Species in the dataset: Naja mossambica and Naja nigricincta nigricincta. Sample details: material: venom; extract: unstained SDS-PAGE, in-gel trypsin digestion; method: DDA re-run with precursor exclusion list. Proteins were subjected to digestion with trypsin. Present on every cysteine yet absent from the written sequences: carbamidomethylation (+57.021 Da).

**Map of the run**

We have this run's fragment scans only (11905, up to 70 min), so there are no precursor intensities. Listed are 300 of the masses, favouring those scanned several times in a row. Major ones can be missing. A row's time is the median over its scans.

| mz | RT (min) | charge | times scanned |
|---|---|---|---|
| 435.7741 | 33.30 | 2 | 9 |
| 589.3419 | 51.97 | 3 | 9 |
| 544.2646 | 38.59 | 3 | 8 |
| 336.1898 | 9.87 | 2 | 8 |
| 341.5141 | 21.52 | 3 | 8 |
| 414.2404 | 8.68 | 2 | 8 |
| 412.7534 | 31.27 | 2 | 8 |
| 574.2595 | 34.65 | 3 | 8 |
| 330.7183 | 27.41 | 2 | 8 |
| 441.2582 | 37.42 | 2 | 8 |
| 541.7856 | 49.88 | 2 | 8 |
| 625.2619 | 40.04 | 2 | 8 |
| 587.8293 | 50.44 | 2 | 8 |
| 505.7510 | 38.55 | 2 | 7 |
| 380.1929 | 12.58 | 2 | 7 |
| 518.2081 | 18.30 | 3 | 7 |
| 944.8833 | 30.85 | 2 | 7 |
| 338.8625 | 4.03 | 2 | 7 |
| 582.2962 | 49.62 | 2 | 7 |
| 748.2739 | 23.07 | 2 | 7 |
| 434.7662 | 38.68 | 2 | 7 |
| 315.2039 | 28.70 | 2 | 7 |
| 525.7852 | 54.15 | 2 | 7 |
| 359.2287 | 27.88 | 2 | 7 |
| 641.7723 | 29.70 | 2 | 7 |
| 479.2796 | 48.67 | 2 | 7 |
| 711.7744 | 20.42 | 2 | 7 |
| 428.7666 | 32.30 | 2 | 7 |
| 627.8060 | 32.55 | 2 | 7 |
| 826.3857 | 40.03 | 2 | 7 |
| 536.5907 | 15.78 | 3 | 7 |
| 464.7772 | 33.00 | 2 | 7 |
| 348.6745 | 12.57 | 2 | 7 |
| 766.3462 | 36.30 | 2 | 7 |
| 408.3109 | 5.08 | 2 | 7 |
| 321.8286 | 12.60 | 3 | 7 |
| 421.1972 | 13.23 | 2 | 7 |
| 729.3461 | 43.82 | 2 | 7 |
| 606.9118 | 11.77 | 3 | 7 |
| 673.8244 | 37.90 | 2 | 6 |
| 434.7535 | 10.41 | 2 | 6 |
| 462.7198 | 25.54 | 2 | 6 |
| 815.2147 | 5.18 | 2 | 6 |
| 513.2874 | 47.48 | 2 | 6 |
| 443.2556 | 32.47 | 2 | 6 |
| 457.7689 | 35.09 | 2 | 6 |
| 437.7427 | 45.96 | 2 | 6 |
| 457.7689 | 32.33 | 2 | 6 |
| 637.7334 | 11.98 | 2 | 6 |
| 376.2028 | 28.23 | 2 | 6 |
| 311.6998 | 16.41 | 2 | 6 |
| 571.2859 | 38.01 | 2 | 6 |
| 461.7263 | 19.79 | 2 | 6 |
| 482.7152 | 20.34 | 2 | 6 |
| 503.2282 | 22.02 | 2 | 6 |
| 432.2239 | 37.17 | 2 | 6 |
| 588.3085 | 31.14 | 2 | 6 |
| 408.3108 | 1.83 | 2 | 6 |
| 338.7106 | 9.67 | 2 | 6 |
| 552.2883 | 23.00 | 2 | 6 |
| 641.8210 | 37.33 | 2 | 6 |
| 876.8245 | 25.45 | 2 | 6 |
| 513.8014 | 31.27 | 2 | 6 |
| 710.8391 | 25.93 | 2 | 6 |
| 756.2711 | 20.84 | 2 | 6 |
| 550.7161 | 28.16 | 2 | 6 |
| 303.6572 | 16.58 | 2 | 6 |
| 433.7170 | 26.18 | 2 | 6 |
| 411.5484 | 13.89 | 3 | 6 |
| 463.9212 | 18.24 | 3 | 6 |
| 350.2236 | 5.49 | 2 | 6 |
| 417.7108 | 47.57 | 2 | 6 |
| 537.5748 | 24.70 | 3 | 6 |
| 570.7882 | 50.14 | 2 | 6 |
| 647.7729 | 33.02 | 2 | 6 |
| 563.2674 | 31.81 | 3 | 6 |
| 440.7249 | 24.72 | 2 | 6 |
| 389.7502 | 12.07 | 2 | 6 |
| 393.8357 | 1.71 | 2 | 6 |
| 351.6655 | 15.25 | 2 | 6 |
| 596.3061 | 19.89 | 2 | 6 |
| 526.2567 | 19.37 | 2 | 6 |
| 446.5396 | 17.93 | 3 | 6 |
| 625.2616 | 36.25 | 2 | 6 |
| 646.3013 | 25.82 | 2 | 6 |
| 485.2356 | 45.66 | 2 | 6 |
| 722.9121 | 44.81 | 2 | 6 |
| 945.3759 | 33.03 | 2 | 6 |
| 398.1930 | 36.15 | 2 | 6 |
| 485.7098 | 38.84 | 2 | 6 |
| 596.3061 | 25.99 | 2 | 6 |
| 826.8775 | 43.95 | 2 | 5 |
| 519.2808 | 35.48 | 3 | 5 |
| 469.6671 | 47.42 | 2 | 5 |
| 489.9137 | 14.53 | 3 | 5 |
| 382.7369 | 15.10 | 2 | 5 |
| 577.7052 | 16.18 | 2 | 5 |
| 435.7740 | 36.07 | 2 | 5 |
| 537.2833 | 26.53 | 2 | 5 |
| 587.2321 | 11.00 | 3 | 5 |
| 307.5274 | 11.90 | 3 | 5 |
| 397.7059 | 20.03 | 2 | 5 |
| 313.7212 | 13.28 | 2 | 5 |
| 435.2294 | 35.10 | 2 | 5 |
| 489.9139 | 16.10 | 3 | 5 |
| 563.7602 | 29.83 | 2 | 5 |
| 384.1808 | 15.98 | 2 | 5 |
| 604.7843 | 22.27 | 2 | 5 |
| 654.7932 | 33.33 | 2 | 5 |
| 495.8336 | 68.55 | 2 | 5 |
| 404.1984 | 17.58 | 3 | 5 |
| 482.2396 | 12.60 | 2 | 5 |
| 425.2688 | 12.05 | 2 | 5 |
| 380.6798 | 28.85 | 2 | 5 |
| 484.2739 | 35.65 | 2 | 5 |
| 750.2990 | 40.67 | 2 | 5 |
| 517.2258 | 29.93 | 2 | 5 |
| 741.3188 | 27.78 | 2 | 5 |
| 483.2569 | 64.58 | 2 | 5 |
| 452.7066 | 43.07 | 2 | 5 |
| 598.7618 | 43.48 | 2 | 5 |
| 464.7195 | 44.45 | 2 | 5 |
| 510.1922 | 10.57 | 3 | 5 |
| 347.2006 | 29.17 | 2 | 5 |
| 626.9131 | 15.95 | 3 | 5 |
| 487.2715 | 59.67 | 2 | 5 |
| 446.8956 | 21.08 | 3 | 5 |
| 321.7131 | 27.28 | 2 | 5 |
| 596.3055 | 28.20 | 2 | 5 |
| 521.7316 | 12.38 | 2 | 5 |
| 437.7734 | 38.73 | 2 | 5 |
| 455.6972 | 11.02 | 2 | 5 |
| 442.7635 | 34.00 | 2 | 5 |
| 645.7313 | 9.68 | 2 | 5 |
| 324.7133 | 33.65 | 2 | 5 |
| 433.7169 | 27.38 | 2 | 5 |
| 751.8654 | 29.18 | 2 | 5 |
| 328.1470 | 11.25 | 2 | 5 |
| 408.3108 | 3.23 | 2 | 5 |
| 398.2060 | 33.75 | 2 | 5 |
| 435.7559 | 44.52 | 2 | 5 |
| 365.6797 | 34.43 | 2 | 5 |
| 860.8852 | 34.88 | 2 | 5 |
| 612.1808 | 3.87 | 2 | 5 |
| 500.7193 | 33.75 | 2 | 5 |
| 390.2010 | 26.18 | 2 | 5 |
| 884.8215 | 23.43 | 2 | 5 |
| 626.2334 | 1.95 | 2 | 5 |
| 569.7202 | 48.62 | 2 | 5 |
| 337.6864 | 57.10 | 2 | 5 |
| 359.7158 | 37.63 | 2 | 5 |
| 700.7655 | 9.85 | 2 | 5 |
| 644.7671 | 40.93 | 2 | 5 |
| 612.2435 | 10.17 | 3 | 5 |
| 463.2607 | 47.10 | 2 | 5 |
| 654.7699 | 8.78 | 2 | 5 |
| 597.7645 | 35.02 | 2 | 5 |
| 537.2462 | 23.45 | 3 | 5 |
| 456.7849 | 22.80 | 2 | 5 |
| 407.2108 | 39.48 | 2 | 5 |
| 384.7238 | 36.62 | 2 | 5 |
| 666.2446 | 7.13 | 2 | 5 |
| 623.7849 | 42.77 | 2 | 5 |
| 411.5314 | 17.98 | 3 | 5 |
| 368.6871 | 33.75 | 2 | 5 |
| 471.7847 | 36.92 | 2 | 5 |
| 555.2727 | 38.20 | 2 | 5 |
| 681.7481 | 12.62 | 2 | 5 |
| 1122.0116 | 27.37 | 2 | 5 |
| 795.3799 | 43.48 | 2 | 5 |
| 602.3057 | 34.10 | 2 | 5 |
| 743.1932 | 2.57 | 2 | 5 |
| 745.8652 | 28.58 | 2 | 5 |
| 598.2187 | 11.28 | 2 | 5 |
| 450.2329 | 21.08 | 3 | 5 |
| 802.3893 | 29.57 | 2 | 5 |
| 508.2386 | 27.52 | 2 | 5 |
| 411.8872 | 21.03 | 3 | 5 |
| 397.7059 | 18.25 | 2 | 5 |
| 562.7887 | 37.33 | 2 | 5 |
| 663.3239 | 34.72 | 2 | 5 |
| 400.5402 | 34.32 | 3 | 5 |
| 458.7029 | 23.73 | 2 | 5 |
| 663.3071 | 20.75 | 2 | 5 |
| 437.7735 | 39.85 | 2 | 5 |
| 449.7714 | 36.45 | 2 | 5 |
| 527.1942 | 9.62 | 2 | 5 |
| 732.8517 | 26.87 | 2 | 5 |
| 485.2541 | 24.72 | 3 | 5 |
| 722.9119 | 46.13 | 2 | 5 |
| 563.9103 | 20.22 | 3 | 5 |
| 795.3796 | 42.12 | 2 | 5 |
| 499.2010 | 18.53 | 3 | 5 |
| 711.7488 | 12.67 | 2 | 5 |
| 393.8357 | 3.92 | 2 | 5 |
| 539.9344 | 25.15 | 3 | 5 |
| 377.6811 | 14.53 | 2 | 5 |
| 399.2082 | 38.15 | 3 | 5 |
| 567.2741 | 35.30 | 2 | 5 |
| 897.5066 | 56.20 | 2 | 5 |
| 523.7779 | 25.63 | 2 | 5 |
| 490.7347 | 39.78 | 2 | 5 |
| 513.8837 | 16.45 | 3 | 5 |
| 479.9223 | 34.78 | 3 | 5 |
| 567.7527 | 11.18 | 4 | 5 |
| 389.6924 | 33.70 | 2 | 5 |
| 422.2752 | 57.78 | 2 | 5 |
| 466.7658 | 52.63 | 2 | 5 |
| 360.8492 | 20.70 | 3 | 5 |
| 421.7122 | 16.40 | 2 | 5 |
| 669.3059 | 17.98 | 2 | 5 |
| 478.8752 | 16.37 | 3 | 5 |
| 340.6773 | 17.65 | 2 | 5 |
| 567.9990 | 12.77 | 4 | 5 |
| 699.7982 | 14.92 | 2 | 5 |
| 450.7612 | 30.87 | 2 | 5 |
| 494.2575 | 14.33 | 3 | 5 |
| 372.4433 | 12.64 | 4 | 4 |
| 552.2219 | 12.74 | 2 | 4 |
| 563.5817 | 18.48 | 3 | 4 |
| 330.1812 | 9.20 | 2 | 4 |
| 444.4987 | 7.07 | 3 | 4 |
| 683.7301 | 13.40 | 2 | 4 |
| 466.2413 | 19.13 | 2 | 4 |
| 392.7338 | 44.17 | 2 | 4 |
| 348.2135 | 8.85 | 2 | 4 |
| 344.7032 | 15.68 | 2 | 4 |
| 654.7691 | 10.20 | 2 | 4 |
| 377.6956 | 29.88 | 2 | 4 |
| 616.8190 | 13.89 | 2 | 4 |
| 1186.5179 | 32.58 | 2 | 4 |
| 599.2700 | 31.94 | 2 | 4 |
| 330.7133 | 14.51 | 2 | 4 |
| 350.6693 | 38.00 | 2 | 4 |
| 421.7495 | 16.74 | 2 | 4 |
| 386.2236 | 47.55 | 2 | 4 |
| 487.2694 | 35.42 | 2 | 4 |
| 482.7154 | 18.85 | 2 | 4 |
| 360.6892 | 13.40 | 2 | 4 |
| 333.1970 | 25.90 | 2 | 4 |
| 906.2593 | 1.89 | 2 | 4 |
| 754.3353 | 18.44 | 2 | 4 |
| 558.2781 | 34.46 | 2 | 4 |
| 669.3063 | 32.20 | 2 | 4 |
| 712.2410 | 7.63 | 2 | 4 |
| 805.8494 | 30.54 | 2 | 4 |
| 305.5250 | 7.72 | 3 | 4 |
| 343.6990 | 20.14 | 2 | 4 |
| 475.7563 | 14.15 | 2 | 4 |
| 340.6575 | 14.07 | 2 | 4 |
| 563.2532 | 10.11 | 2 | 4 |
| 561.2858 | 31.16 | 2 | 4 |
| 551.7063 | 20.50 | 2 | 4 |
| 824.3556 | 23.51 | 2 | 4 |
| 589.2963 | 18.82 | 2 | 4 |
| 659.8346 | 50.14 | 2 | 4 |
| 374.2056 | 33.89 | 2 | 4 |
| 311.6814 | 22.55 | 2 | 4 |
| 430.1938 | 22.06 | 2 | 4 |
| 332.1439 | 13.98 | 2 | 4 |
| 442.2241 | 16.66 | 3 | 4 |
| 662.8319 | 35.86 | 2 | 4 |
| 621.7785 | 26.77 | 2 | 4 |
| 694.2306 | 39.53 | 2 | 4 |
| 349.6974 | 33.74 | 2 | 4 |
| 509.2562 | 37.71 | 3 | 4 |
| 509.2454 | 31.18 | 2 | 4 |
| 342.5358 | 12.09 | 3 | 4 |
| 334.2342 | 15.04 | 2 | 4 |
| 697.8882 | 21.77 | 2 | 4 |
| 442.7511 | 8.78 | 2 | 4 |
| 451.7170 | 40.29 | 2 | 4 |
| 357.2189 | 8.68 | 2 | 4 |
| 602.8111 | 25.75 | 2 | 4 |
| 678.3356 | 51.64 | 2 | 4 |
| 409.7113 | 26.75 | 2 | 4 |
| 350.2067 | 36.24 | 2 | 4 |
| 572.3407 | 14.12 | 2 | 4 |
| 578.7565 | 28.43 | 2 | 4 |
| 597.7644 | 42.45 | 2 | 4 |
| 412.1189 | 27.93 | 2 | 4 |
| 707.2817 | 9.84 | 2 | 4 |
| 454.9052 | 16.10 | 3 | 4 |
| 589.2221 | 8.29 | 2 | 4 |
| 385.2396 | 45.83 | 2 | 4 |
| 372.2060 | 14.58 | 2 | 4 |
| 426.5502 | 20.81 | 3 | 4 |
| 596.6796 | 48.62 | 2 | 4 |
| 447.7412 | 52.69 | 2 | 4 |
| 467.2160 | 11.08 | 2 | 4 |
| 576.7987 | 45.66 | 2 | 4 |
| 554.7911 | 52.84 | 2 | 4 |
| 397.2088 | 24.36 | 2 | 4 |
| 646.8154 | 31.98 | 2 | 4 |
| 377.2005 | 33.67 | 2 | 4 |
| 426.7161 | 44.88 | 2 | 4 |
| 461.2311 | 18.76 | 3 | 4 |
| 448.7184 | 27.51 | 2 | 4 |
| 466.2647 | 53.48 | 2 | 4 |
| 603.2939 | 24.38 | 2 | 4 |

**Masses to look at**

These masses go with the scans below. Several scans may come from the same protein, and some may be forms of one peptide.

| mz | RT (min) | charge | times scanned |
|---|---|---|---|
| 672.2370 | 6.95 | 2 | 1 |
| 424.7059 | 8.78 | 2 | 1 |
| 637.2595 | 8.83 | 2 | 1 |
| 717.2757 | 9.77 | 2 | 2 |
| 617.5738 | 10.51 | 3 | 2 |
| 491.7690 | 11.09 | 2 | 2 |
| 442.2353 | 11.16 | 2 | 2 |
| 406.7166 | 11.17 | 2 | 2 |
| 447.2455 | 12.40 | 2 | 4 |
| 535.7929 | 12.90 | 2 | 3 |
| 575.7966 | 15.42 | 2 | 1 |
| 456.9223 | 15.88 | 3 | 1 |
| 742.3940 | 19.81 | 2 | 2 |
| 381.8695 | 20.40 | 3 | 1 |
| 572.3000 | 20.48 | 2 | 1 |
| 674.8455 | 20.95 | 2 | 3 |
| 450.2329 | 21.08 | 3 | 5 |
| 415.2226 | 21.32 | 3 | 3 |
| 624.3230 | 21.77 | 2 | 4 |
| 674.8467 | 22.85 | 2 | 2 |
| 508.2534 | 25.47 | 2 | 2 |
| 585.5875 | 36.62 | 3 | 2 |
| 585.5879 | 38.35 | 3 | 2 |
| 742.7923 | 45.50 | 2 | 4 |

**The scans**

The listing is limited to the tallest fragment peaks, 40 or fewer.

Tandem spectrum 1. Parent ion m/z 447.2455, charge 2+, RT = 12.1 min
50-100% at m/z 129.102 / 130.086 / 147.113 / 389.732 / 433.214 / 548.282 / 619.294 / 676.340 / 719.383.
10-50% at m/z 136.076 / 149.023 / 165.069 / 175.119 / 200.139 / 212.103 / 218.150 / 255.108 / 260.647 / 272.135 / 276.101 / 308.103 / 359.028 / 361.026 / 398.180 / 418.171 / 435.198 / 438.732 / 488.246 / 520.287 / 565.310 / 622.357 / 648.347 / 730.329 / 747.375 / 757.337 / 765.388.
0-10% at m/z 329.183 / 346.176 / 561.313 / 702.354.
What it could be:
1. DRYLQAK | 99%
Source protein: Snake venom metalloproteinase-disintegrin-like mocarhagin (Q10749, Naja mossambica)
Annotated peaks: [(147.113, "y1 +K"), (218.150, "y2 +A"), (622.357, "y5 +YLQ"), (389.732, "y6++ +R"), (272.135, "b2 +DR"), (435.198, "b3 +Y"), (548.282, "b4 +L"), (676.340, "b5 +Q"), (747.375, "b6 +A"), (129.102, "y1-H2O"), (130.086, "y1-NH3"), (200.139, "y2-H2O"), (329.183, "y3-NH3"), (255.108, "b2-NH3"), (418.171, "b3-NH3"), (520.287, "a4"), (648.347, "a5"), (719.383, "a6"), (438.732, "parent-NH3++"), (561.313, "internal RYLQ"), (136.076, "imm Y")]

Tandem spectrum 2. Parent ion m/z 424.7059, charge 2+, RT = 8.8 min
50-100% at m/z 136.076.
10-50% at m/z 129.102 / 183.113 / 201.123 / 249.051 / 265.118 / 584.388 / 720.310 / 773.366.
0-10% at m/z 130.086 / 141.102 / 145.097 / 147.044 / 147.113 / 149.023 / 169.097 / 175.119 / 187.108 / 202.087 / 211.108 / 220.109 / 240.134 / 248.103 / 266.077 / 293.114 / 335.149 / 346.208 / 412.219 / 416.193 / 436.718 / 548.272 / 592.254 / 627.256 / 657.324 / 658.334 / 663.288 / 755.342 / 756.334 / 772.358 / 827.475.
What it could be:
1. KGAGAECR | 99%
Source protein: Snake venom metalloproteinase-disintegrin-like mocarhagin (Q10749, Naja mossambica)
Annotated peaks: [(175.119, "y1 +R"), (335.149, "y2 +C"), (592.254, "y5 +GAE"), (663.288, "y6 +A"), (720.310, "y7 +G"), (169.097, "b2-NH3"), (240.134, "b3-NH3"), (416.193, "parent-NH3++")]

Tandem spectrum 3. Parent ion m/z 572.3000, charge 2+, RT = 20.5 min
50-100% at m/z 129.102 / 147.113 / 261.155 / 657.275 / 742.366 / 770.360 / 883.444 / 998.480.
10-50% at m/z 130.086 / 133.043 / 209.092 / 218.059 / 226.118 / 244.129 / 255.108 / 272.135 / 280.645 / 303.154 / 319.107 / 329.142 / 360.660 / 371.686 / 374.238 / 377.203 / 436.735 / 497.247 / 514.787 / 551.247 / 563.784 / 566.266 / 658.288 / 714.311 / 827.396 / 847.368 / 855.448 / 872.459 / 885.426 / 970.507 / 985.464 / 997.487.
What it could be:
1. DRPQCILNK | 99%
Source protein: Snake venom metalloproteinase-disintegrin-like mocarhagin (Q10749, Naja mossambica)
Annotated peaks: [(147.113, "y1 +K"), (261.155, "y2 +N"), (374.238, "y3 +L"), (872.459, "y7"), (436.735, "y7++"), (514.787, "y8++ +R"), (272.135, "b2 +DR"), (497.247, "b4 +PQ"), (657.275, "b5 +C"), (329.142, "b5++"), (770.360, "b6 +I"), (883.444, "b7 +L"), (997.487, "b8 +N"), (129.102, "y1-H2O"), (130.086, "y1-NH3"), (244.129, "y2-NH3"), (255.108, "b2-NH3"), (742.366, "a6"), (855.448, "a7"), (563.784, "parent-NH3++"), (226.118, "internal PQ"), (133.043, "imm C(cam)")]

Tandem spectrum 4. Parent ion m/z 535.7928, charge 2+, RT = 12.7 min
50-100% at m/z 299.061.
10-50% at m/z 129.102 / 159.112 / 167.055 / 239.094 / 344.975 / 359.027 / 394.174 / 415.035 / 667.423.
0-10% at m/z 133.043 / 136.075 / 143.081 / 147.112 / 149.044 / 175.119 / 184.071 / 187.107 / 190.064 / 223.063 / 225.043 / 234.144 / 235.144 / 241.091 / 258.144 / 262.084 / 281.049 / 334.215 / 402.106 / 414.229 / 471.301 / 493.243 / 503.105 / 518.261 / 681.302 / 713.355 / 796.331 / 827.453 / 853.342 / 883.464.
What it could be:
1. SVAVVQDHSK as its M+1 isotope | 65%
Source protein: Snake venom metalloproteinase-disintegrin-like mocarhagin (Q10749, Naja mossambica), if the peptide is right
Annotated peaks: [(147.112, "y1 +K"), (234.144, "y2 +S"), (713.355, "y6"), (883.464, "y8 +AV"), (187.107, "b2 +SV"), (258.144, "b3 +A"), (129.102, "y1-H2O"), (159.112, "a2")]

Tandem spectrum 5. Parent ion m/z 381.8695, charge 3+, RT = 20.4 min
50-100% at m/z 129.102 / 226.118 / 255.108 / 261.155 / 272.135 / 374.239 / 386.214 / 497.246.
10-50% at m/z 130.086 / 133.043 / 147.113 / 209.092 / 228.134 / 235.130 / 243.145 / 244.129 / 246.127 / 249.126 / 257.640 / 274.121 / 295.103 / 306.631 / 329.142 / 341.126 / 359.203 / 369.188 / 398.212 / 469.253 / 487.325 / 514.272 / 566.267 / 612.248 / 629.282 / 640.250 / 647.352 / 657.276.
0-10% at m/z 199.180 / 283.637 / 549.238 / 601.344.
The same neutral mass as scan 3, in a different charge state and at about the same time. Recurring here: scan 3's b2, b4, b5, b5++, y1, y2 and y3.
What it could be:
1. DRPQCILNK | 99%
Source protein: Snake venom metalloproteinase-disintegrin-like mocarhagin (Q10749, Naja mossambica)
Annotated peaks: [(147.113, "y1 +K"), (261.155, "y2 +N"), (374.239, "y3 +L"), (487.325, "y4 +I"), (647.352, "y5 +C"), (272.135, "b2 +DR"), (369.188, "b3 +P"), (497.246, "b4 +Q"), (249.126, "b4++"), (657.276, "b5 +C"), (329.142, "b5++"), (129.102, "y1-H2O"), (130.086, "y1-NH3"), (243.145, "y2-H2O"), (244.129, "y2-NH3"), (255.108, "b2-NH3"), (640.250, "b5-NH3"), (469.253, "a4"), (629.282, "a5"), (226.118, "internal PQ"), (228.134, "internal LN"), (246.127, "internal CI-CO"), (274.121, "internal CI"), (133.043, "imm C(cam)")]

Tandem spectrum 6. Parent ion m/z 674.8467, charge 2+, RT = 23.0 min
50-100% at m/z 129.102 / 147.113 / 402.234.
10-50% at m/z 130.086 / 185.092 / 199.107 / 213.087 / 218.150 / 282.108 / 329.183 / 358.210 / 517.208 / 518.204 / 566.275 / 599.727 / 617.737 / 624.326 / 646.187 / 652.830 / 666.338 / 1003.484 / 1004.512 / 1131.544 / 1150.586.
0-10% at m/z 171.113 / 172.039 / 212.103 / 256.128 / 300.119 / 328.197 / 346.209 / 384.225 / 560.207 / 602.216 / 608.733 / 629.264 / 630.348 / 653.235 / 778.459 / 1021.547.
Against scan 1, the neutral mass is about 455.20 Da heavier. Recurring here: that scan's y1 and y2. Moved by the same mass: scan 1's b4 to 1003.484 (b8 here), b5 to 1131.544 (b9 here).
What it could be:
1. TPEQDRYLQAK | 99%
Source protein: Snake venom metalloproteinase-disintegrin-like mocarhagin (Q10749, Naja mossambica)
Annotated peaks: [(147.113, "y1 +K"), (218.150, "y2 +A"), (346.209, "y3 +Q"), (778.459, "y6 +RYL"), (1021.547, "y8 +QD"), (1150.586, "y9 +E"), (624.326, "y10++ +P"), (199.107, "b2 +TP"), (1003.484, "b8"), (1131.544, "b9 +Q"), (566.275, "b9++"), (129.102, "y1-H2O"), (130.086, "y1-NH3"), (328.197, "y3-H2O"), (329.183, "y3-NH3"), (1004.512, "y8-NH3"), (171.113, "a2"), (666.338, "parent-NH3++")]

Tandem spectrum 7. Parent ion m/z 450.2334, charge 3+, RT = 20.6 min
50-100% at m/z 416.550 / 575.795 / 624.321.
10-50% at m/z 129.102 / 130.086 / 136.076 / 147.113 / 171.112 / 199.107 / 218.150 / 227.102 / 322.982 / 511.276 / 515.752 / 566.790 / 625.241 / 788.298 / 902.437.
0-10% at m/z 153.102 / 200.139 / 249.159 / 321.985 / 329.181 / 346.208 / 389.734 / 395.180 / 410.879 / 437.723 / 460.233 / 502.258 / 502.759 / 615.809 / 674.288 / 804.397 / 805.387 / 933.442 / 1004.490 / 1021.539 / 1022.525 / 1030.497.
Same neutral mass as scan 6, at another charge, but 2 min earlier. Recurring here: scan 6's b2, y1, y2, y3, y8 and y10++.
What it could be:
1. TPEQDRYLQAK | 99%
Source protein: Snake venom metalloproteinase-disintegrin-like mocarhagin (Q10749, Naja mossambica)
Annotated peaks: [(147.113, "y1 +K"), (218.150, "y2 +A"), (346.208, "y3 +Q"), (389.734, "y6++ +RYL"), (1021.539, "y8 +QD"), (511.276, "y8++"), (575.795, "y9++ +E"), (624.321, "y10++ +P"), (416.550, "y10+++"), (199.107, "b2 +TP"), (129.102, "y1-H2O"), (130.086, "y1-NH3"), (200.139, "y2-H2O"), (329.181, "y3-NH3"), (502.759, "y8-NH3++"), (566.790, "y9-H2O++"), (615.809, "y10-NH3++"), (171.112, "a2"), (227.102, "internal PE"), (136.076, "imm Y")]

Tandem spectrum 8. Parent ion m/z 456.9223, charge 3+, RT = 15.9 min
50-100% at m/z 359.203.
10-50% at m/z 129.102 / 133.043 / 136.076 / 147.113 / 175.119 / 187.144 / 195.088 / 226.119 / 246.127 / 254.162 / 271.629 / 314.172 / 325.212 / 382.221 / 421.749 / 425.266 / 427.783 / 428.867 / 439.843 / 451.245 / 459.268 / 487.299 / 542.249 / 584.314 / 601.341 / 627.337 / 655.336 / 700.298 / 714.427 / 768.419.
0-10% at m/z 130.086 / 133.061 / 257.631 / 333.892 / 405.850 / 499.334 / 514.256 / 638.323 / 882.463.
What it could be:
1. RPQCILNKPSR | 99%
Source protein: Snake venom metalloproteinase-disintegrin-like mocarhagin (Q10749, Naja mossambica)
Annotated peaks: [(175.119, "y1 +R"), (359.203, "y3 +PS"), (487.299, "y4 +K"), (601.341, "y5 +N"), (714.427, "y6 +L"), (254.162, "b2 +RP"), (382.221, "b3 +Q"), (542.249, "b4 +C"), (271.629, "b4++"), (655.336, "b5 +I"), (768.419, "b6 +L"), (882.463, "b7 +N"), (584.314, "y5-NH3"), (514.256, "a4"), (627.337, "a5"), (451.245, "parent-NH3+++"), (226.119, "internal PQ"), (133.043, "imm C(cam)")]

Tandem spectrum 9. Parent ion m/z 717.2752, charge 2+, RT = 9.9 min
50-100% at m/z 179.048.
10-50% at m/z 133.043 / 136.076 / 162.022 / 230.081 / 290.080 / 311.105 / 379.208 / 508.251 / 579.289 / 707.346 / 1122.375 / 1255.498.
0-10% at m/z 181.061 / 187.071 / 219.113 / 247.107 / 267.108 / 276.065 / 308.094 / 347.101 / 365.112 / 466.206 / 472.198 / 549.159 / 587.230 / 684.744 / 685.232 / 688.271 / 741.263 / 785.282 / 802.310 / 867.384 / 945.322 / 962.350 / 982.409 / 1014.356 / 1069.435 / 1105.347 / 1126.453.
What it could be:
1. LQHEAQCDSGEC | 99%
Source protein: Snake venom metalloproteinase-disintegrin-like mocarhagin (Q10749, Naja mossambica)
Annotated peaks: [(179.048, "y1 +C"), (308.094, "y2 +E"), (365.112, "y3 +G"), (379.208, "b3 +LQH"), (508.251, "b4 +E"), (579.289, "b5 +A"), (707.346, "b6 +Q"), (867.384, "b7 +C"), (982.409, "b8 +D"), (1069.435, "b9 +S"), (1126.453, "b10 +G"), (1255.498, "b11 +E"), (290.080, "y2-H2O"), (347.101, "y3-H2O"), (549.159, "y5-H2O"), (187.071, "internal GE"), (267.108, "internal HE"), (276.065, "internal CD"), (466.206, "internal QHEA"), (133.043, "imm C(cam)")]

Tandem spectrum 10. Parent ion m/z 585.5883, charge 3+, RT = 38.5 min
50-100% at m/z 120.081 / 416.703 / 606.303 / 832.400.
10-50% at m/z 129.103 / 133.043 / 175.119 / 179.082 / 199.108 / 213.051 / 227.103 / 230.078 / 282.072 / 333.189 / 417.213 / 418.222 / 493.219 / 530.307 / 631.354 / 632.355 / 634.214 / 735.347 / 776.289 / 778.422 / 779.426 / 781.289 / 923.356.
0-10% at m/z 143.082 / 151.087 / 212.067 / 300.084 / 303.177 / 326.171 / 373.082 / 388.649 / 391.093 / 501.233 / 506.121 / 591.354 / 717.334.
What it could be:
1. AAKN[Deamidated]DCDFPELCTGR | 95%
Source protein: Snake venom metalloproteinase-disintegrin-like mocarhagin (Q10749, Naja mossambica)
Annotated peaks: [(175.119, "y1 +R"), (333.189, "y3 +TG"), (493.219, "y4 +C"), (606.303, "y5 +L"), (735.347, "y6 +E"), (832.400, "y7 +P"), (416.703, "y7++"), (143.082, "b2 +AA"), (501.233, "b5 +KN[Deamidated]D"), (776.289, "b7 +CD"), (388.649, "b7++"), (923.356, "b8 +F"), (717.334, "y6-H2O"), (199.108, "internal PE-CO"), (227.103, "internal PE"), (391.093, "internal N[Deamidated]DC"), (506.121, "internal N[Deamidated]DCD"), (120.081, "imm F"), (133.043, "imm C(cam)")]

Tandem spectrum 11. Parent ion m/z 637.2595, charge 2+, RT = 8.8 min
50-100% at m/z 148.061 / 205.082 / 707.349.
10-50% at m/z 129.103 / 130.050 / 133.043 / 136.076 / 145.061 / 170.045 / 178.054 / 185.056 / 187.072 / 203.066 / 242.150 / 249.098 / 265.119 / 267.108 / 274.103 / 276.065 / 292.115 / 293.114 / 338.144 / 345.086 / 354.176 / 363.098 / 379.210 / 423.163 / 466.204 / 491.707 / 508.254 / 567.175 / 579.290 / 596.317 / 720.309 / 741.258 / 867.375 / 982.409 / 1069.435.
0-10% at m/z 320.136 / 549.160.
Against scan 9, the neutral mass is about 160.03 Da lighter. Shared peaks include scan 9's b3, b4, b5, b6, b7, b8 and b9. Moved by the same mass: scan 9's y2 to 148.061 (y1 here), y3 to 205.082 (y2 here).
What it could be:
1. LQHEAQCDSGE | 99%
Source protein: Snake venom metalloproteinase-disintegrin-like mocarhagin (Q10749, Naja mossambica)
Annotated peaks: [(148.061, "y1 +E"), (205.082, "y2 +G"), (292.115, "y3 +S"), (567.175, "y5 +CD"), (242.150, "b2 +LQ"), (379.210, "b3 +H"), (508.254, "b4 +E"), (579.290, "b5 +A"), (707.349, "b6 +Q"), (354.176, "b6++"), (867.375, "b7 +C"), (982.409, "b8 +D"), (491.707, "b8++"), (1069.435, "b9 +S"), (130.050, "y1-H2O"), (187.072, "y2-H2O"), (274.103, "y3-H2O"), (549.160, "y5-H2O"), (145.061, "internal SG"), (185.056, "internal DS-H2O"), (203.066, "internal DS"), (249.098, "internal HE-H2O"), (267.108, "internal HE"), (276.065, "internal CD"), (320.136, "internal HEA-H2O"), (338.144, "internal HEA"), (345.086, "internal CDS-H2O"), (363.098, "internal CDS"), (466.204, "internal QHEA"), (133.043, "imm C(cam)")]

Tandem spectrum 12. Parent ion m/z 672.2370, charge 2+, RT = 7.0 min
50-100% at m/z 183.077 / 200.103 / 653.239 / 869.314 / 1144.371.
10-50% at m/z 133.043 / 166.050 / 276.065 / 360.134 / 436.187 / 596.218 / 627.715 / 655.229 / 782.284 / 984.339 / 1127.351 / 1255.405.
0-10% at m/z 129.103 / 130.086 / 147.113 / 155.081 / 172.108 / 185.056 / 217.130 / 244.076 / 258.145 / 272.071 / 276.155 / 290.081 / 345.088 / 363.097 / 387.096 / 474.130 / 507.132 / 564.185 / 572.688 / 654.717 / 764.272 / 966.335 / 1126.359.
What it could be:
1. AQCDSGECCEK | 98%
Source protein: Snake venom metalloproteinase-disintegrin-like mocarhagin (Q10749, Naja mossambica)
Annotated peaks: [(147.113, "y1 +K"), (276.155, "y2 +E"), (436.187, "y3 +C"), (596.218, "y4 +C"), (782.284, "y6 +GE"), (869.314, "y7 +S"), (984.339, "y8 +D"), (1144.371, "y9 +C"), (572.688, "y9++"), (200.103, "b2 +AQ"), (360.134, "b3 +C"), (129.103, "y1-H2O"), (130.086, "y1-NH3"), (258.145, "y2-H2O"), (764.272, "y6-H2O"), (966.335, "y8-H2O"), (1126.359, "y9-H2O"), (1127.351, "y9-NH3"), (1255.405, "y10-NH3"), (627.715, "y10-H2O++"), (183.077, "b2-NH3"), (172.108, "a2"), (272.071, "internal EC-H2O"), (276.065, "internal CD"), (290.081, "internal EC"), (345.088, "internal CDS-H2O"), (363.097, "internal CDS"), (507.132, "internal GECC"), (133.043, "imm C(cam)")]

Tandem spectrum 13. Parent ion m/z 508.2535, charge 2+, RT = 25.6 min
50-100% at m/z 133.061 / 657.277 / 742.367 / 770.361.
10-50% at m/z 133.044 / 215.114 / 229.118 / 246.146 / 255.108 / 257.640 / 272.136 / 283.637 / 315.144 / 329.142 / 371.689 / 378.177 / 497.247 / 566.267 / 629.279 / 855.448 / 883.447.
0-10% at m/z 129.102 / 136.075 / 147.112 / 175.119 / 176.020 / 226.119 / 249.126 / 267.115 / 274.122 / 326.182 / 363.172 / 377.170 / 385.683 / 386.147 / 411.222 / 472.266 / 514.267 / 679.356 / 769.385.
Relative to scan 3, the neutral mass is about 128.09 Da lighter. The peaks in common include scan 3's b2, b4, b5, b5++, b6 and b7. Shifted by that mass: that scan's y2 to 133.061 (y1 here), y3 to 246.146 (y2 here).
What it could be:
1. DRPQCILN | 98%
Source protein: Snake venom metalloproteinase-disintegrin-like mocarhagin (Q10749, Naja mossambica)
Annotated peaks: [(133.061, "y1 +N"), (246.146, "y2 +L"), (272.136, "b2 +DR"), (497.247, "b4 +PQ"), (249.126, "b4++"), (657.277, "b5 +C"), (329.142, "b5++"), (770.361, "b6 +I"), (385.683, "b6++"), (883.447, "b7 +L"), (229.118, "y2-NH3"), (255.108, "b2-NH3"), (377.170, "b6-NH3++"), (629.279, "a5"), (742.367, "a6"), (855.448, "a7"), (226.119, "internal PQ"), (274.122, "internal CI"), (386.147, "internal PQC"), (133.044, "imm C(cam)")]

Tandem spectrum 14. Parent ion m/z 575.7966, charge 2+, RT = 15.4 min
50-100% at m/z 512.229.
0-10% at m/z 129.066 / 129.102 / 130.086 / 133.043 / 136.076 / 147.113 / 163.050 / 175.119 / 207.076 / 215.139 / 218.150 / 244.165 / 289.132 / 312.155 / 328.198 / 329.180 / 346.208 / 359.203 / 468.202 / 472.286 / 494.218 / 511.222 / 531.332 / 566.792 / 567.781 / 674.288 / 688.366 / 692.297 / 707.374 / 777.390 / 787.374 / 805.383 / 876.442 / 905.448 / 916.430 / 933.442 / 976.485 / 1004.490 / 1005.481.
Compared with scan 7, this peptide measures about 198.10 Da lighter. Shared peaks include that scan's y1, y2 and y3.
What it could be:
1. EQDRYLQAK | 99%
Source protein: Snake venom metalloproteinase-disintegrin-like mocarhagin (Q10749, Naja mossambica)
Annotated peaks: [(147.113, "y1 +K"), (218.150, "y2 +A"), (346.208, "y3 +Q"), (692.297, "b5"), (805.383, "b6 +L"), (933.442, "b7 +Q"), (129.102, "y1-H2O"), (130.086, "y1-NH3"), (328.198, "y3-H2O"), (329.180, "y3-NH3"), (511.222, "b4-H2O"), (674.288, "b5-H2O"), (787.374, "b6-H2O"), (777.390, "a6"), (905.448, "a7"), (566.792, "parent-H2O++"), (136.076, "imm Y")]

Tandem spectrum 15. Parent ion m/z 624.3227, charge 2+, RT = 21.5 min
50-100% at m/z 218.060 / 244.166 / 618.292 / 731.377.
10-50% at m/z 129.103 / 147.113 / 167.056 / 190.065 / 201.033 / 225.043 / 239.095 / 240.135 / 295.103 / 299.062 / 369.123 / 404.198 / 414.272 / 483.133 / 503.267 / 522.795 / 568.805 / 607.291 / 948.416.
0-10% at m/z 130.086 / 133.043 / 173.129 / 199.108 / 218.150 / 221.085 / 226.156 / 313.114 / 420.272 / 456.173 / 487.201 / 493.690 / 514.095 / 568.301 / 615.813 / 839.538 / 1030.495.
What it could be:
1. PEQDRYLQAK | 40%
Source protein: Snake venom metalloproteinase-disintegrin-like mocarhagin (Q10749, Naja mossambica), if the peptide is right
Annotated peaks: [(147.113, "y1 +K"), (218.150, "y2 +A"), (1030.495, "b8"), (129.103, "y1-H2O"), (130.086, "y1-NH3"), (199.108, "a2"), (615.813, "parent-NH3++")]

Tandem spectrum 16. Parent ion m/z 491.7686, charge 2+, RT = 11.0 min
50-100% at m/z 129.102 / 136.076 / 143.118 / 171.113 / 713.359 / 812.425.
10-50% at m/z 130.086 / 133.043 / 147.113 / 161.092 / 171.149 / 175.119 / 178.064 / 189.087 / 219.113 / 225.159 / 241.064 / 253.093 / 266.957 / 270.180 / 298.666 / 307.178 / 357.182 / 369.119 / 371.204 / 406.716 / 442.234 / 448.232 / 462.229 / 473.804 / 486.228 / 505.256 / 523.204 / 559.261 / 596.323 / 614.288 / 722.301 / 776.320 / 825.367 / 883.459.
What it could be:
1. VAVVQDHSK | 99%
Source protein: Snake venom metalloproteinase-disintegrin-like mocarhagin (Q10749, Naja mossambica)
Annotated peaks: [(147.113, "y1 +K"), (371.204, "y3 +HS"), (486.228, "y4 +D"), (614.288, "y5 +Q"), (713.359, "y6 +V"), (357.182, "y6++"), (812.425, "y7 +V"), (406.716, "y7++"), (883.459, "y8 +A"), (442.234, "y8++"), (171.113, "b2 +VA"), (270.180, "b3 +V"), (129.102, "y1-H2O"), (130.086, "y1-NH3"), (143.118, "a2"), (253.093, "internal DH")]

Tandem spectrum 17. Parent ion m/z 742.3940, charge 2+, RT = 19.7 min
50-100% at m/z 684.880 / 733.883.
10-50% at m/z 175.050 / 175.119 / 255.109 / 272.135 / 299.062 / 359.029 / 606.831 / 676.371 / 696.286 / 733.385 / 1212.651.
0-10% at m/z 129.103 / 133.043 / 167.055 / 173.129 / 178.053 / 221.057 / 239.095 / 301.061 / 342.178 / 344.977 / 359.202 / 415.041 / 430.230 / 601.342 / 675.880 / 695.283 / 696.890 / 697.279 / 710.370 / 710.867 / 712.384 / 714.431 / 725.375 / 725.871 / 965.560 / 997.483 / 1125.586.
Compared with scan 8, the neutral mass is about 115.03 Da heavier. Shared peaks include scan 8's y1, y3, y5 and y6. Moved by the same mass: that scan's b7 to 997.483 (b8 here).
What it could be:
1. DRPQCILNKPSR | 99%
Source protein: Snake venom metalloproteinase-disintegrin-like mocarhagin (Q10749, Naja mossambica)
Annotated peaks: [(175.119, "y1 +R"), (359.202, "y3 +PS"), (601.342, "y5 +NK"), (714.431, "y6 +L"), (1212.651, "y10"), (606.831, "y10++"), (684.880, "y11++ +R"), (272.135, "b2 +DR"), (997.483, "b8"), (1125.586, "b9 +K"), (342.178, "y3-NH3"), (675.880, "y11-H2O++"), (676.371, "y11-NH3++"), (255.109, "b2-NH3"), (733.385, "parent-H2O++"), (733.883, "parent-NH3++"), (133.043, "imm C(cam)")]

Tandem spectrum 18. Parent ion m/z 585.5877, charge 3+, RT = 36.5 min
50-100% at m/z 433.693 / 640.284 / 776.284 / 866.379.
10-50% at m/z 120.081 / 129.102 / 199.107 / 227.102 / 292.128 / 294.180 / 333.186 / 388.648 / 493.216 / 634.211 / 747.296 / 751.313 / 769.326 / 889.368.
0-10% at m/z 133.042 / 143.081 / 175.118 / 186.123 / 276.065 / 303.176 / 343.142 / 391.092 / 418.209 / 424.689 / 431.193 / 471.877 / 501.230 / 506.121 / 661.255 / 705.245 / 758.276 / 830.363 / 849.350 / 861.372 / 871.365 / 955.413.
Same precursor as scan 10, but 2 min earlier. Shared peaks include that scan's b2, b5, b7, b7++, y1, y3 and y4.
What it could be:
1. AAKN[Deamidated]DCDFPELCTGR | 95%
Source protein: Snake venom metalloproteinase-disintegrin-like mocarhagin (Q10749, Naja mossambica)
Annotated peaks: [(175.118, "y1 +R"), (333.186, "y3 +TG"), (493.216, "y4 +C"), (143.081, "b2 +AA"), (501.230, "b5 +KN[Deamidated]D"), (661.255, "b6 +C"), (776.284, "b7 +D"), (388.648, "b7++"), (758.276, "b7-H2O"), (391.092, "internal N[Deamidated]DC"), (120.081, "imm F"), (133.042, "imm C(cam)")]

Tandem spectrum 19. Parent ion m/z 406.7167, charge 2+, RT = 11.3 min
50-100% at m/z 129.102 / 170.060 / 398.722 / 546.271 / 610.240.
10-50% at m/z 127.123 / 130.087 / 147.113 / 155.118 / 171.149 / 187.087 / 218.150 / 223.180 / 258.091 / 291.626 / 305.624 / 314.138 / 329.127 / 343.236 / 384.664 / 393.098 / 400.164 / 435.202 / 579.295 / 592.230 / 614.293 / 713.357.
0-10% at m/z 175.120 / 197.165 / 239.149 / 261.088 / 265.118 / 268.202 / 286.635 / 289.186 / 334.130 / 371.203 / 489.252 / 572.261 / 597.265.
Compared with scan 16, this peptide measures about 170.10 Da lighter. Recurring here: that scan's y1, y3, y5 and y6.
What it could be:
1. VVQDHSK | 85%
Source protein: Snake venom metalloproteinase-disintegrin-like mocarhagin (Q10749, Naja mossambica)
Annotated peaks: [(147.113, "y1 +K"), (371.203, "y3 +HS"), (614.293, "y5 +QD"), (713.357, "y6 +V"), (579.295, "b5"), (129.102, "y1-H2O"), (130.087, "y1-NH3"), (597.265, "y5-NH3"), (171.149, "a2")]

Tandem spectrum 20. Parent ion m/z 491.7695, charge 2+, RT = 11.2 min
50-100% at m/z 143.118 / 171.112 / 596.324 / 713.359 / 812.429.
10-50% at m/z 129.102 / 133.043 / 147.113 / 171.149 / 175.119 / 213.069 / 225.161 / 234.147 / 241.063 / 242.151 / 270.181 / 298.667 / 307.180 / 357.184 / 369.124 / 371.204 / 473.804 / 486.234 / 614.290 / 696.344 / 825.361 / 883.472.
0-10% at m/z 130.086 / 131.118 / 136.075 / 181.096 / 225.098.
Same precursor as scan 16 and at about the same time. Recurring here: scan 16's y1, y3, y4, y5, y6, y6++, y7 and y8.
What it could be:
1. VAVVQDHSK | 99%
Source protein: Snake venom metalloproteinase-disintegrin-like mocarhagin (Q10749, Naja mossambica)
Annotated peaks: [(147.113, "y1 +K"), (234.147, "y2 +S"), (371.204, "y3 +H"), (486.234, "y4 +D"), (614.290, "y5 +Q"), (713.359, "y6 +V"), (357.184, "y6++"), (812.429, "y7 +V"), (883.472, "y8 +A"), (171.112, "b2 +VA"), (270.181, "b3 +V"), (129.102, "y1-H2O"), (130.086, "y1-NH3"), (143.118, "a2"), (225.098, "internal HS")]

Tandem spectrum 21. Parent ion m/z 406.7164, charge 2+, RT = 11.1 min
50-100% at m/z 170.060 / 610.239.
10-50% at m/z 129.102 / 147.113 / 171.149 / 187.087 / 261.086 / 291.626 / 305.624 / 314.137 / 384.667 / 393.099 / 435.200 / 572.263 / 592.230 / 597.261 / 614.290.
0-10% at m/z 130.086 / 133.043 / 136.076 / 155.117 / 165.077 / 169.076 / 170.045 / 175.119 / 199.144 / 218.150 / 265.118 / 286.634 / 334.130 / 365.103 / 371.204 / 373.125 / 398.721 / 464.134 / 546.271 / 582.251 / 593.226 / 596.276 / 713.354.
Same precursor as scan 19 and at about the same time. The peaks in common include scan 19's y1, y3, y5 and y6.
What it could be:
1. VVQDHSK | 70%
Source protein: Snake venom metalloproteinase-disintegrin-like mocarhagin (Q10749, Naja mossambica), if the peptide is right
Annotated peaks: [(147.113, "y1 +K"), (371.204, "y3 +HS"), (614.290, "y5 +QD"), (713.354, "y6 +V"), (199.144, "b2 +VV"), (129.102, "y1-H2O"), (130.086, "y1-NH3"), (596.276, "y5-H2O"), (597.261, "y5-NH3"), (171.149, "a2")]

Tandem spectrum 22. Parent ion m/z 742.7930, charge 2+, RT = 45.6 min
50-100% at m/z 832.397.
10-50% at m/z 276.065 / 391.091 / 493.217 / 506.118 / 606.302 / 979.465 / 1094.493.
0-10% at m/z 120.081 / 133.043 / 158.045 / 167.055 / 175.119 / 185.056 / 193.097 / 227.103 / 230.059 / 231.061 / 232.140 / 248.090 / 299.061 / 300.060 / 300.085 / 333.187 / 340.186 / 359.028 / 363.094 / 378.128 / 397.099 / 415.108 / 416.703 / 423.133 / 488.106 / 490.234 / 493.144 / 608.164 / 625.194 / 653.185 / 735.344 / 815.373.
Compared with scan 18, this peptide measures about 270.17 Da lighter. Shared peaks include scan 18's y1, y3 and y4. Moved by the same mass: that scan's b5 to 231.061 (b2 here), b6 to 391.091 (b3 here), b7 to 506.118 (b4 here).
What it could be:
1. N[Deamidated]DCDFPELCTGR | 99%
Source protein: Snake venom metalloproteinase-disintegrin-like mocarhagin (Q10749, Naja mossambica)
Annotated peaks: [(175.119, "y1 +R"), (232.140, "y2 +G"), (333.187, "y3 +T"), (493.217, "y4 +C"), (606.302, "y5 +L"), (735.344, "y6 +E"), (832.397, "y7 +P"), (416.703, "y7++"), (979.465, "y8 +F"), (490.234, "y8++"), (1094.493, "y9 +D"), (231.061, "b2 +N[Deamidated]D"), (391.091, "b3 +C"), (506.118, "b4 +D"), (653.185, "b5 +F"), (815.373, "y7-NH3"), (488.106, "b4-H2O"), (363.094, "a3"), (625.194, "a5"), (227.103, "internal PE"), (276.065, "internal DC"), (340.186, "internal PEL"), (423.133, "internal CDF"), (120.081, "imm F"), (133.043, "imm C(cam)")]

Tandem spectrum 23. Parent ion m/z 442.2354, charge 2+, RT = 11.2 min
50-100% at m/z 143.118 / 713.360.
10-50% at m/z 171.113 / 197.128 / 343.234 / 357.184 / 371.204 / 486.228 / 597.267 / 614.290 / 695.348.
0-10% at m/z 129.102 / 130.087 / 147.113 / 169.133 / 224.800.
Compared with scan 19, the neutral mass is about 71.04 Da heavier. Shared peaks include that scan's y1, y3, y5 and y6.
What it could be:
1. AVVQDHSK | 99%
Source protein: Snake venom metalloproteinase-disintegrin-like mocarhagin (Q10749, Naja mossambica)
Annotated peaks: [(147.113, "y1 +K"), (371.204, "y3 +HS"), (486.228, "y4 +D"), (614.290, "y5 +Q"), (713.360, "y6 +V"), (357.184, "y6++"), (171.113, "b2 +AV"), (129.102, "y1-H2O"), (130.087, "y1-NH3"), (597.267, "y5-NH3"), (695.348, "y6-H2O"), (143.118, "a2")]

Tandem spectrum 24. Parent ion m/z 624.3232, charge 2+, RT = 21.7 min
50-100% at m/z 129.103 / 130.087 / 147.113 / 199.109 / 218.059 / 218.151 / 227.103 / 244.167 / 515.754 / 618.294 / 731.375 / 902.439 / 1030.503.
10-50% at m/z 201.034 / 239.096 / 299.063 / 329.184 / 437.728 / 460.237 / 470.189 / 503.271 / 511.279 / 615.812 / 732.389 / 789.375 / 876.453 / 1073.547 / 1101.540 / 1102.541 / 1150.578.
Compared with scan 14, this peptide measures about 97.05 Da heavier. Recurring here: scan 14's y1 and y2. Shifted by that mass: that scan's b6 to 902.439 (b7 here), b7 to 1030.503 (b8 here).
What it could be:
1. PEQDRYLQAK | 99%
Source protein: Snake venom metalloproteinase-disintegrin-like mocarhagin (Q10749, Naja mossambica)
Annotated peaks: [(147.113, "y1 +K"), (218.151, "y2 +A"), (511.279, "y8++"), (1150.578, "y9 +E"), (227.103, "b2 +PE"), (470.189, "b4 +QD"), (902.439, "b7 +RYL"), (1030.503, "b8 +Q"), (515.754, "b8++"), (1101.540, "b9 +A"), (129.103, "y1-H2O"), (130.087, "y1-NH3"), (329.184, "y3-NH3"), (876.453, "y7-NH3"), (199.109, "a2"), (1073.547, "a9"), (615.812, "parent-NH3++"), (1102.541, "b9 13C")]

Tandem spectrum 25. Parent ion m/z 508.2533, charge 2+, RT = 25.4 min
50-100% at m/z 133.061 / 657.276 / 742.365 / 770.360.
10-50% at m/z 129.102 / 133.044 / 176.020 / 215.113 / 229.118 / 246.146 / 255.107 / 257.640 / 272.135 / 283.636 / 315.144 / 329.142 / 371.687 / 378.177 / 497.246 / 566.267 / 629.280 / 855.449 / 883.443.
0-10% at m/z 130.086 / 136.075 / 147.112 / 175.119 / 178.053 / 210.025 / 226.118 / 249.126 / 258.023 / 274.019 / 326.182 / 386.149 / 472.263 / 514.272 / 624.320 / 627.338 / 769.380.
The same precursor as scan 13 and at about the same time. The peaks in common include that scan's b4, b4++, b5, b5++, b6, b7, y1 and y2.
What it could be:
1. DRPQCILN | 98%
Source protein: Snake venom metalloproteinase-disintegrin-like mocarhagin (Q10749, Naja mossambica)
Annotated peaks: [(133.061, "y1 +N"), (246.146, "y2 +L"), (272.135, "b2 +DR"), (497.246, "b4 +PQ"), (249.126, "b4++"), (657.276, "b5 +C"), (329.142, "b5++"), (770.360, "b6 +I"), (883.443, "b7 +L"), (229.118, "y2-NH3"), (255.107, "b2-NH3"), (629.280, "a5"), (742.365, "a6"), (855.449, "a7"), (226.118, "internal PQ"), (386.149, "internal PQC"), (133.044, "imm C(cam)")]

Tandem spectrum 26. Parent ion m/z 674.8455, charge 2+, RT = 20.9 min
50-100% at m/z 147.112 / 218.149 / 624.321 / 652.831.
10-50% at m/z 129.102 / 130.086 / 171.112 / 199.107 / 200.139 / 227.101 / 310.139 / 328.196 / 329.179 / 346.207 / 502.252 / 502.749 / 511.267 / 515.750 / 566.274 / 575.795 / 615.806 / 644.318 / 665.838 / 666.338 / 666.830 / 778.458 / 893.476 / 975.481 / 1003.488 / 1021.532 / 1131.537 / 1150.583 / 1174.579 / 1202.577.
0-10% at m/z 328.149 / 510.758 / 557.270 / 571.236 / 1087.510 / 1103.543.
Same neutral mass as scan 7, in a different charge state and at about the same time. Recurring here: that scan's b2, y1, y2, y3, y8, y8++, y9++ and y10++.
What it could be:
1. TPEQDRYLQAK | 99%
Source protein: Snake venom metalloproteinase-disintegrin-like mocarhagin (Q10749, Naja mossambica)
Annotated peaks: [(147.112, "y1 +K"), (218.149, "y2 +A"), (346.207, "y3 +Q"), (778.458, "y6 +RYL"), (893.476, "y7 +D"), (1021.532, "y8 +Q"), (511.267, "y8++"), (1150.583, "y9 +E"), (575.795, "y9++"), (624.321, "y10++ +P"), (199.107, "b2 +TP"), (328.149, "b3 +E"), (571.236, "b5 +QD"), (1003.488, "b8 +RYL"), (1131.537, "b9 +Q"), (566.274, "b9++"), (1202.577, "b10 +A"), (129.102, "y1-H2O"), (130.086, "y1-NH3"), (200.139, "y2-H2O"), (328.196, "y3-H2O"), (329.179, "y3-NH3"), (615.806, "y10-NH3++"), (310.139, "b3-H2O"), (557.270, "b9-H2O++"), (171.112, "a2"), (975.481, "a8"), (1103.543, "a9"), (1174.579, "a10"), (665.838, "parent-H2O++"), (666.338, "parent-NH3++"), (227.101, "internal PE")]

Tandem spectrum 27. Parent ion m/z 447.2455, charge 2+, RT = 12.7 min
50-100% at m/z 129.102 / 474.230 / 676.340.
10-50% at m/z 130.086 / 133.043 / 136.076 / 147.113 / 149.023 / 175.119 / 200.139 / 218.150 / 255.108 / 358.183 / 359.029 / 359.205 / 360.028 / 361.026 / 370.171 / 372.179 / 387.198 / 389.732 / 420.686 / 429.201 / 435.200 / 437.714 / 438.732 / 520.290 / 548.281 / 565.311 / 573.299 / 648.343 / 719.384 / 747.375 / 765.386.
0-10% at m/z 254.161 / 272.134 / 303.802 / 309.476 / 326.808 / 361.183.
The same precursor as scan 1. Recurring here: that scan's b2, b3, b4, b5, b6, y1, y2 and y6++.
What it could be:
1. DRYLQAK | 99%
Source protein: Snake venom metalloproteinase-disintegrin-like mocarhagin (Q10749, Naja mossambica)
Annotated peaks: [(147.113, "y1 +K"), (218.150, "y2 +A"), (389.732, "y6++"), (272.134, "b2 +DR"), (435.200, "b3 +Y"), (548.281, "b4 +L"), (676.340, "b5 +Q"), (747.375, "b6 +A"), (129.102, "y1-H2O"), (130.086, "y1-NH3"), (200.139, "y2-H2O"), (255.108, "b2-NH3"), (520.290, "a4"), (648.343, "a5"), (719.384, "a6"), (438.732, "parent-NH3++"), (136.076, "imm Y")]

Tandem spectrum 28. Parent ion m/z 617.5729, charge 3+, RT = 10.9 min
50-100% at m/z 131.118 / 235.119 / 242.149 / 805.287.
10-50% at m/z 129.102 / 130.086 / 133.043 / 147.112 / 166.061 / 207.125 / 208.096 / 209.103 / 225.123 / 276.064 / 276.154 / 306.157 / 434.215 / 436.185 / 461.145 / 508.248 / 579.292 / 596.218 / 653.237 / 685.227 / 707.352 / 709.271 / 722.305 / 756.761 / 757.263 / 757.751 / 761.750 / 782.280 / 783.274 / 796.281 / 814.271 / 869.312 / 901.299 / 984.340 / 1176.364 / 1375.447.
Compared with scan 9, the neutral mass is about 417.16 Da heavier. Shared peaks include that scan's b4, b5 and b6. Shifted by that mass: that scan's y1 to 596.218 (y4 here), y3 to 782.280 (y6 here).
What it could be:
1. LQHEAQCDSGECCEK | 99%
Source protein: Snake venom metalloproteinase-disintegrin-like mocarhagin (Q10749, Naja mossambica)
Annotated peaks: [(147.112, "y1 +K"), (276.154, "y2 +E"), (436.185, "y3 +C"), (596.218, "y4 +C"), (782.280, "y6 +GE"), (869.312, "y7 +S"), (984.340, "y8 +D"), (805.287, "y13++"), (242.149, "b2 +LQ"), (508.248, "b4 +HE"), (579.292, "b5 +A"), (707.352, "b6 +Q"), (129.102, "y1-H2O"), (130.086, "y1-NH3"), (796.281, "y13-H2O++"), (225.123, "b2-NH3"), (133.043, "imm C(cam)")]

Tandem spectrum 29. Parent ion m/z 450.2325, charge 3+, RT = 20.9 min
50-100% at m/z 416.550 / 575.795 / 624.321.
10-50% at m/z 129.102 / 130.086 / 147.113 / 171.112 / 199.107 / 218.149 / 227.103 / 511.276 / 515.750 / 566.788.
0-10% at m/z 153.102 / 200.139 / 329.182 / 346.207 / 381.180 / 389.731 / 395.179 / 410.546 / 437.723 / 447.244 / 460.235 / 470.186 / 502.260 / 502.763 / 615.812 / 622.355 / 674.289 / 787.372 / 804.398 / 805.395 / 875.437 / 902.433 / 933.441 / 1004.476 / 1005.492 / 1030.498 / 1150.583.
Same neutral mass as scan 26, at another charge and at about the same time. Recurring here: scan 26's b2, y1, y2, y3, y8++, y9, y9++ and y10++.
What it could be:
1. TPEQDRYLQAK | 99%
Source protein: Snake venom metalloproteinase-disintegrin-like mocarhagin (Q10749, Naja mossambica)
Annotated peaks: [(147.113, "y1 +K"), (218.149, "y2 +A"), (346.207, "y3 +Q"), (622.355, "y5 +YL"), (389.731, "y6++ +R"), (447.244, "y7++ +D"), (511.276, "y8++ +Q"), (1150.583, "y9 +E"), (575.795, "y9++"), (624.321, "y10++ +P"), (416.550, "y10+++"), (199.107, "b2 +TP"), (129.102, "y1-H2O"), (130.086, "y1-NH3"), (200.139, "y2-H2O"), (329.182, "y3-NH3"), (502.763, "y8-NH3++"), (566.788, "y9-H2O++"), (615.812, "y10-NH3++"), (171.112, "a2"), (227.103, "internal PE"), (470.186, "internal PEQD")]

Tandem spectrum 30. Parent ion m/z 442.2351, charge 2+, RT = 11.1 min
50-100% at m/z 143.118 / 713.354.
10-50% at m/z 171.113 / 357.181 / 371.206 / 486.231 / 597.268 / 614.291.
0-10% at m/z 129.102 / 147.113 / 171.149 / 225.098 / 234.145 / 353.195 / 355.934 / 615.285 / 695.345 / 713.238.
Same precursor as scan 23 and at about the same time. The peaks in common include scan 23's b2, y1, y3, y4, y5, y6 and y6++.
What it could be:
1. AVVQDHSK | 99%
Source protein: Snake venom metalloproteinase-disintegrin-like mocarhagin (Q10749, Naja mossambica)
Annotated peaks: [(147.113, "y1 +K"), (234.145, "y2 +S"), (371.206, "y3 +H"), (486.231, "y4 +D"), (614.291, "y5 +Q"), (713.354, "y6 +V"), (357.181, "y6++"), (171.113, "b2 +AV"), (129.102, "y1-H2O"), (353.195, "y3-H2O"), (597.268, "y5-NH3"), (695.345, "y6-H2O"), (143.118, "a2"), (225.098, "internal HS")]

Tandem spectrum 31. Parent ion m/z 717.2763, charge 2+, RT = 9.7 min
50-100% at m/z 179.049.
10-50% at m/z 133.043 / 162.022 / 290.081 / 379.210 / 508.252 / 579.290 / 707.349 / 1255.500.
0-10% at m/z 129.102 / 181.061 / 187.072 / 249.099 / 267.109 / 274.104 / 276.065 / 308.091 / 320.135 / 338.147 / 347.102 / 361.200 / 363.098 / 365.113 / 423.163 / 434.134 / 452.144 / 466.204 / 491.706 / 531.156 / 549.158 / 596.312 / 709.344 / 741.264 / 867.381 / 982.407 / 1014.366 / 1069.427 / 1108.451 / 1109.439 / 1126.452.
Same precursor as scan 9 and at about the same time. The peaks in common include scan 9's b6, b7, b8, b10, b11, y1, y2 and y3.
What it could be:
1. LQHEAQCDSGEC | 99%
Source protein: Snake venom metalloproteinase-disintegrin-like mocarhagin (Q10749, Naja mossambica)
Annotated peaks: [(179.049, "y1 +C"), (308.091, "y2 +E"), (365.113, "y3 +G"), (452.144, "y4 +S"), (379.210, "b3 +LQH"), (508.252, "b4 +E"), (579.290, "b5 +A"), (707.349, "b6 +Q"), (867.381, "b7 +C"), (982.407, "b8 +D"), (491.706, "b8++"), (1126.452, "b10 +SG"), (1255.500, "b11 +E"), (290.081, "y2-H2O"), (347.102, "y3-H2O"), (434.134, "y4-H2O"), (549.158, "y5-H2O"), (361.200, "b3-H2O"), (1108.451, "b10-H2O"), (1109.439, "b10-NH3"), (187.072, "internal GE"), (249.099, "internal HE-H2O"), (267.109, "internal HE"), (274.104, "internal SGE"), (276.065, "internal CD"), (320.135, "internal HEA-H2O"), (338.147, "internal HEA"), (363.098, "internal CDS"), (466.204, "internal QHEA"), (133.043, "imm C(cam)")]

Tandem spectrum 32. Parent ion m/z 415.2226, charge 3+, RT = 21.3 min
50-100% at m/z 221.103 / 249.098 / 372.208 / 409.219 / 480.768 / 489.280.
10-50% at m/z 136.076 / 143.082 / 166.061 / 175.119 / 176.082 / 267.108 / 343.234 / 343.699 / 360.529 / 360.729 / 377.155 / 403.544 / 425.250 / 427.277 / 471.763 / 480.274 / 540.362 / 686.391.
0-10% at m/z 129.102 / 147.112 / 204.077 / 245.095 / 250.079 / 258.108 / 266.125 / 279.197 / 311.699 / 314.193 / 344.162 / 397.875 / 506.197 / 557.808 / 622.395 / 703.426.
What it could be:
1. QEHREYLLR | 35%
Source protein: Snake venom metalloproteinase-disintegrin-like mocarhagin (Q10749, Naja mossambica), if the peptide is right
Annotated peaks: [(175.119, "y1 +R"), (425.250, "y6++"), (258.108, "b2 +QE"), (377.155, "b3-H2O"), (409.219, "parent-H2O+++"), (136.076, "imm Y")]

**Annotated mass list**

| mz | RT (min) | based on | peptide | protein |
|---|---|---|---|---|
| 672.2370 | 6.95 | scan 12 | AQCDSGECCEK | Snake venom metalloproteinase-disintegrin-like mocarhagin (Q10749) |
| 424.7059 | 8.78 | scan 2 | KGAGAECR | Snake venom metalloproteinase-disintegrin-like mocarhagin (Q10749) |
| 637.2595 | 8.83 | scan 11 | LQHEAQCDSGE | Snake venom metalloproteinase-disintegrin-like mocarhagin (Q10749) |
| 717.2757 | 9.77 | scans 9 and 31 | LQHEAQCDSGEC | Snake venom metalloproteinase-disintegrin-like mocarhagin (Q10749) |
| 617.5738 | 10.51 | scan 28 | LQHEAQCDSGECCEK | Snake venom metalloproteinase-disintegrin-like mocarhagin (Q10749) |
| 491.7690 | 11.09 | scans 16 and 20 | VAVVQDHSK | Snake venom metalloproteinase-disintegrin-like mocarhagin (Q10749) |
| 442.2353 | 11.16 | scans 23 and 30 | AVVQDHSK | Snake venom metalloproteinase-disintegrin-like mocarhagin (Q10749) |
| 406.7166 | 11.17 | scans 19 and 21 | VVQDHSK | Snake venom metalloproteinase-disintegrin-like mocarhagin (Q10749) |
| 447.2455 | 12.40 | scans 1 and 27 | DRYLQAK | Snake venom metalloproteinase-disintegrin-like mocarhagin (Q10749) |
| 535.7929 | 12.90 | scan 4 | SVAVVQDHSK as its M+1 isotope (uncertain) | Snake venom metalloproteinase-disintegrin-like mocarhagin (Q10749), if the peptide is right |
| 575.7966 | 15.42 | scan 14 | EQDRYLQAK | Snake venom metalloproteinase-disintegrin-like mocarhagin (Q10749) |
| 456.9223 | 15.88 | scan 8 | RPQCILNKPSR | Snake venom metalloproteinase-disintegrin-like mocarhagin (Q10749) |
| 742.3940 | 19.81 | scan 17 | DRPQCILNKPSR | Snake venom metalloproteinase-disintegrin-like mocarhagin (Q10749) |
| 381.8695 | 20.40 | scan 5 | DRPQCILNK | Snake venom metalloproteinase-disintegrin-like mocarhagin (Q10749) |
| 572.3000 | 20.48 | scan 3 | DRPQCILNK | Snake venom metalloproteinase-disintegrin-like mocarhagin (Q10749) |
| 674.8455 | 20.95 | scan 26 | TPEQDRYLQAK | Snake venom metalloproteinase-disintegrin-like mocarhagin (Q10749) |
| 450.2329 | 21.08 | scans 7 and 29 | TPEQDRYLQAK | Snake venom metalloproteinase-disintegrin-like mocarhagin (Q10749) |
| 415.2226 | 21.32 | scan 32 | QEHREYLLR (only a guess) | Snake venom metalloproteinase-disintegrin-like mocarhagin (Q10749), if the peptide is right |
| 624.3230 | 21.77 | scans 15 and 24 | PEQDRYLQAK | Snake venom metalloproteinase-disintegrin-like mocarhagin (Q10749) |
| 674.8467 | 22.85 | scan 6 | TPEQDRYLQAK | Snake venom metalloproteinase-disintegrin-like mocarhagin (Q10749) |
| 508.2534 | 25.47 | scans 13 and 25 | DRPQCILN | Snake venom metalloproteinase-disintegrin-like mocarhagin (Q10749) |
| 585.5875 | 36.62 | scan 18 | AAKN[Deamidated]DCDFPELCTGR | Snake venom metalloproteinase-disintegrin-like mocarhagin (Q10749) |
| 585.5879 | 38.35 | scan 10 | AAKN[Deamidated]DCDFPELCTGR | Snake venom metalloproteinase-disintegrin-like mocarhagin (Q10749) |
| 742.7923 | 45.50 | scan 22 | N[Deamidated]DCDFPELCTGR | Snake venom metalloproteinase-disintegrin-like mocarhagin (Q10749) |

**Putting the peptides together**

- Scans 1, 2, 3, 5, 6, 7, 8, 9, 10, 11, 12, 13, 14, 16, 17, 18, 19, 20, 22, 23, 24, 25, 26, 27, 28, 29, 30 and 31: 18 peptides of Snake venom metalloproteinase-disintegrin-like mocarhagin (Q10749, Naja mossambica). These scans cover residues 194-204, 322-330, 391-402, 442-456 and 460-482 of its 609 residues. Scans 4, 15, 21 and 32 may belong here too.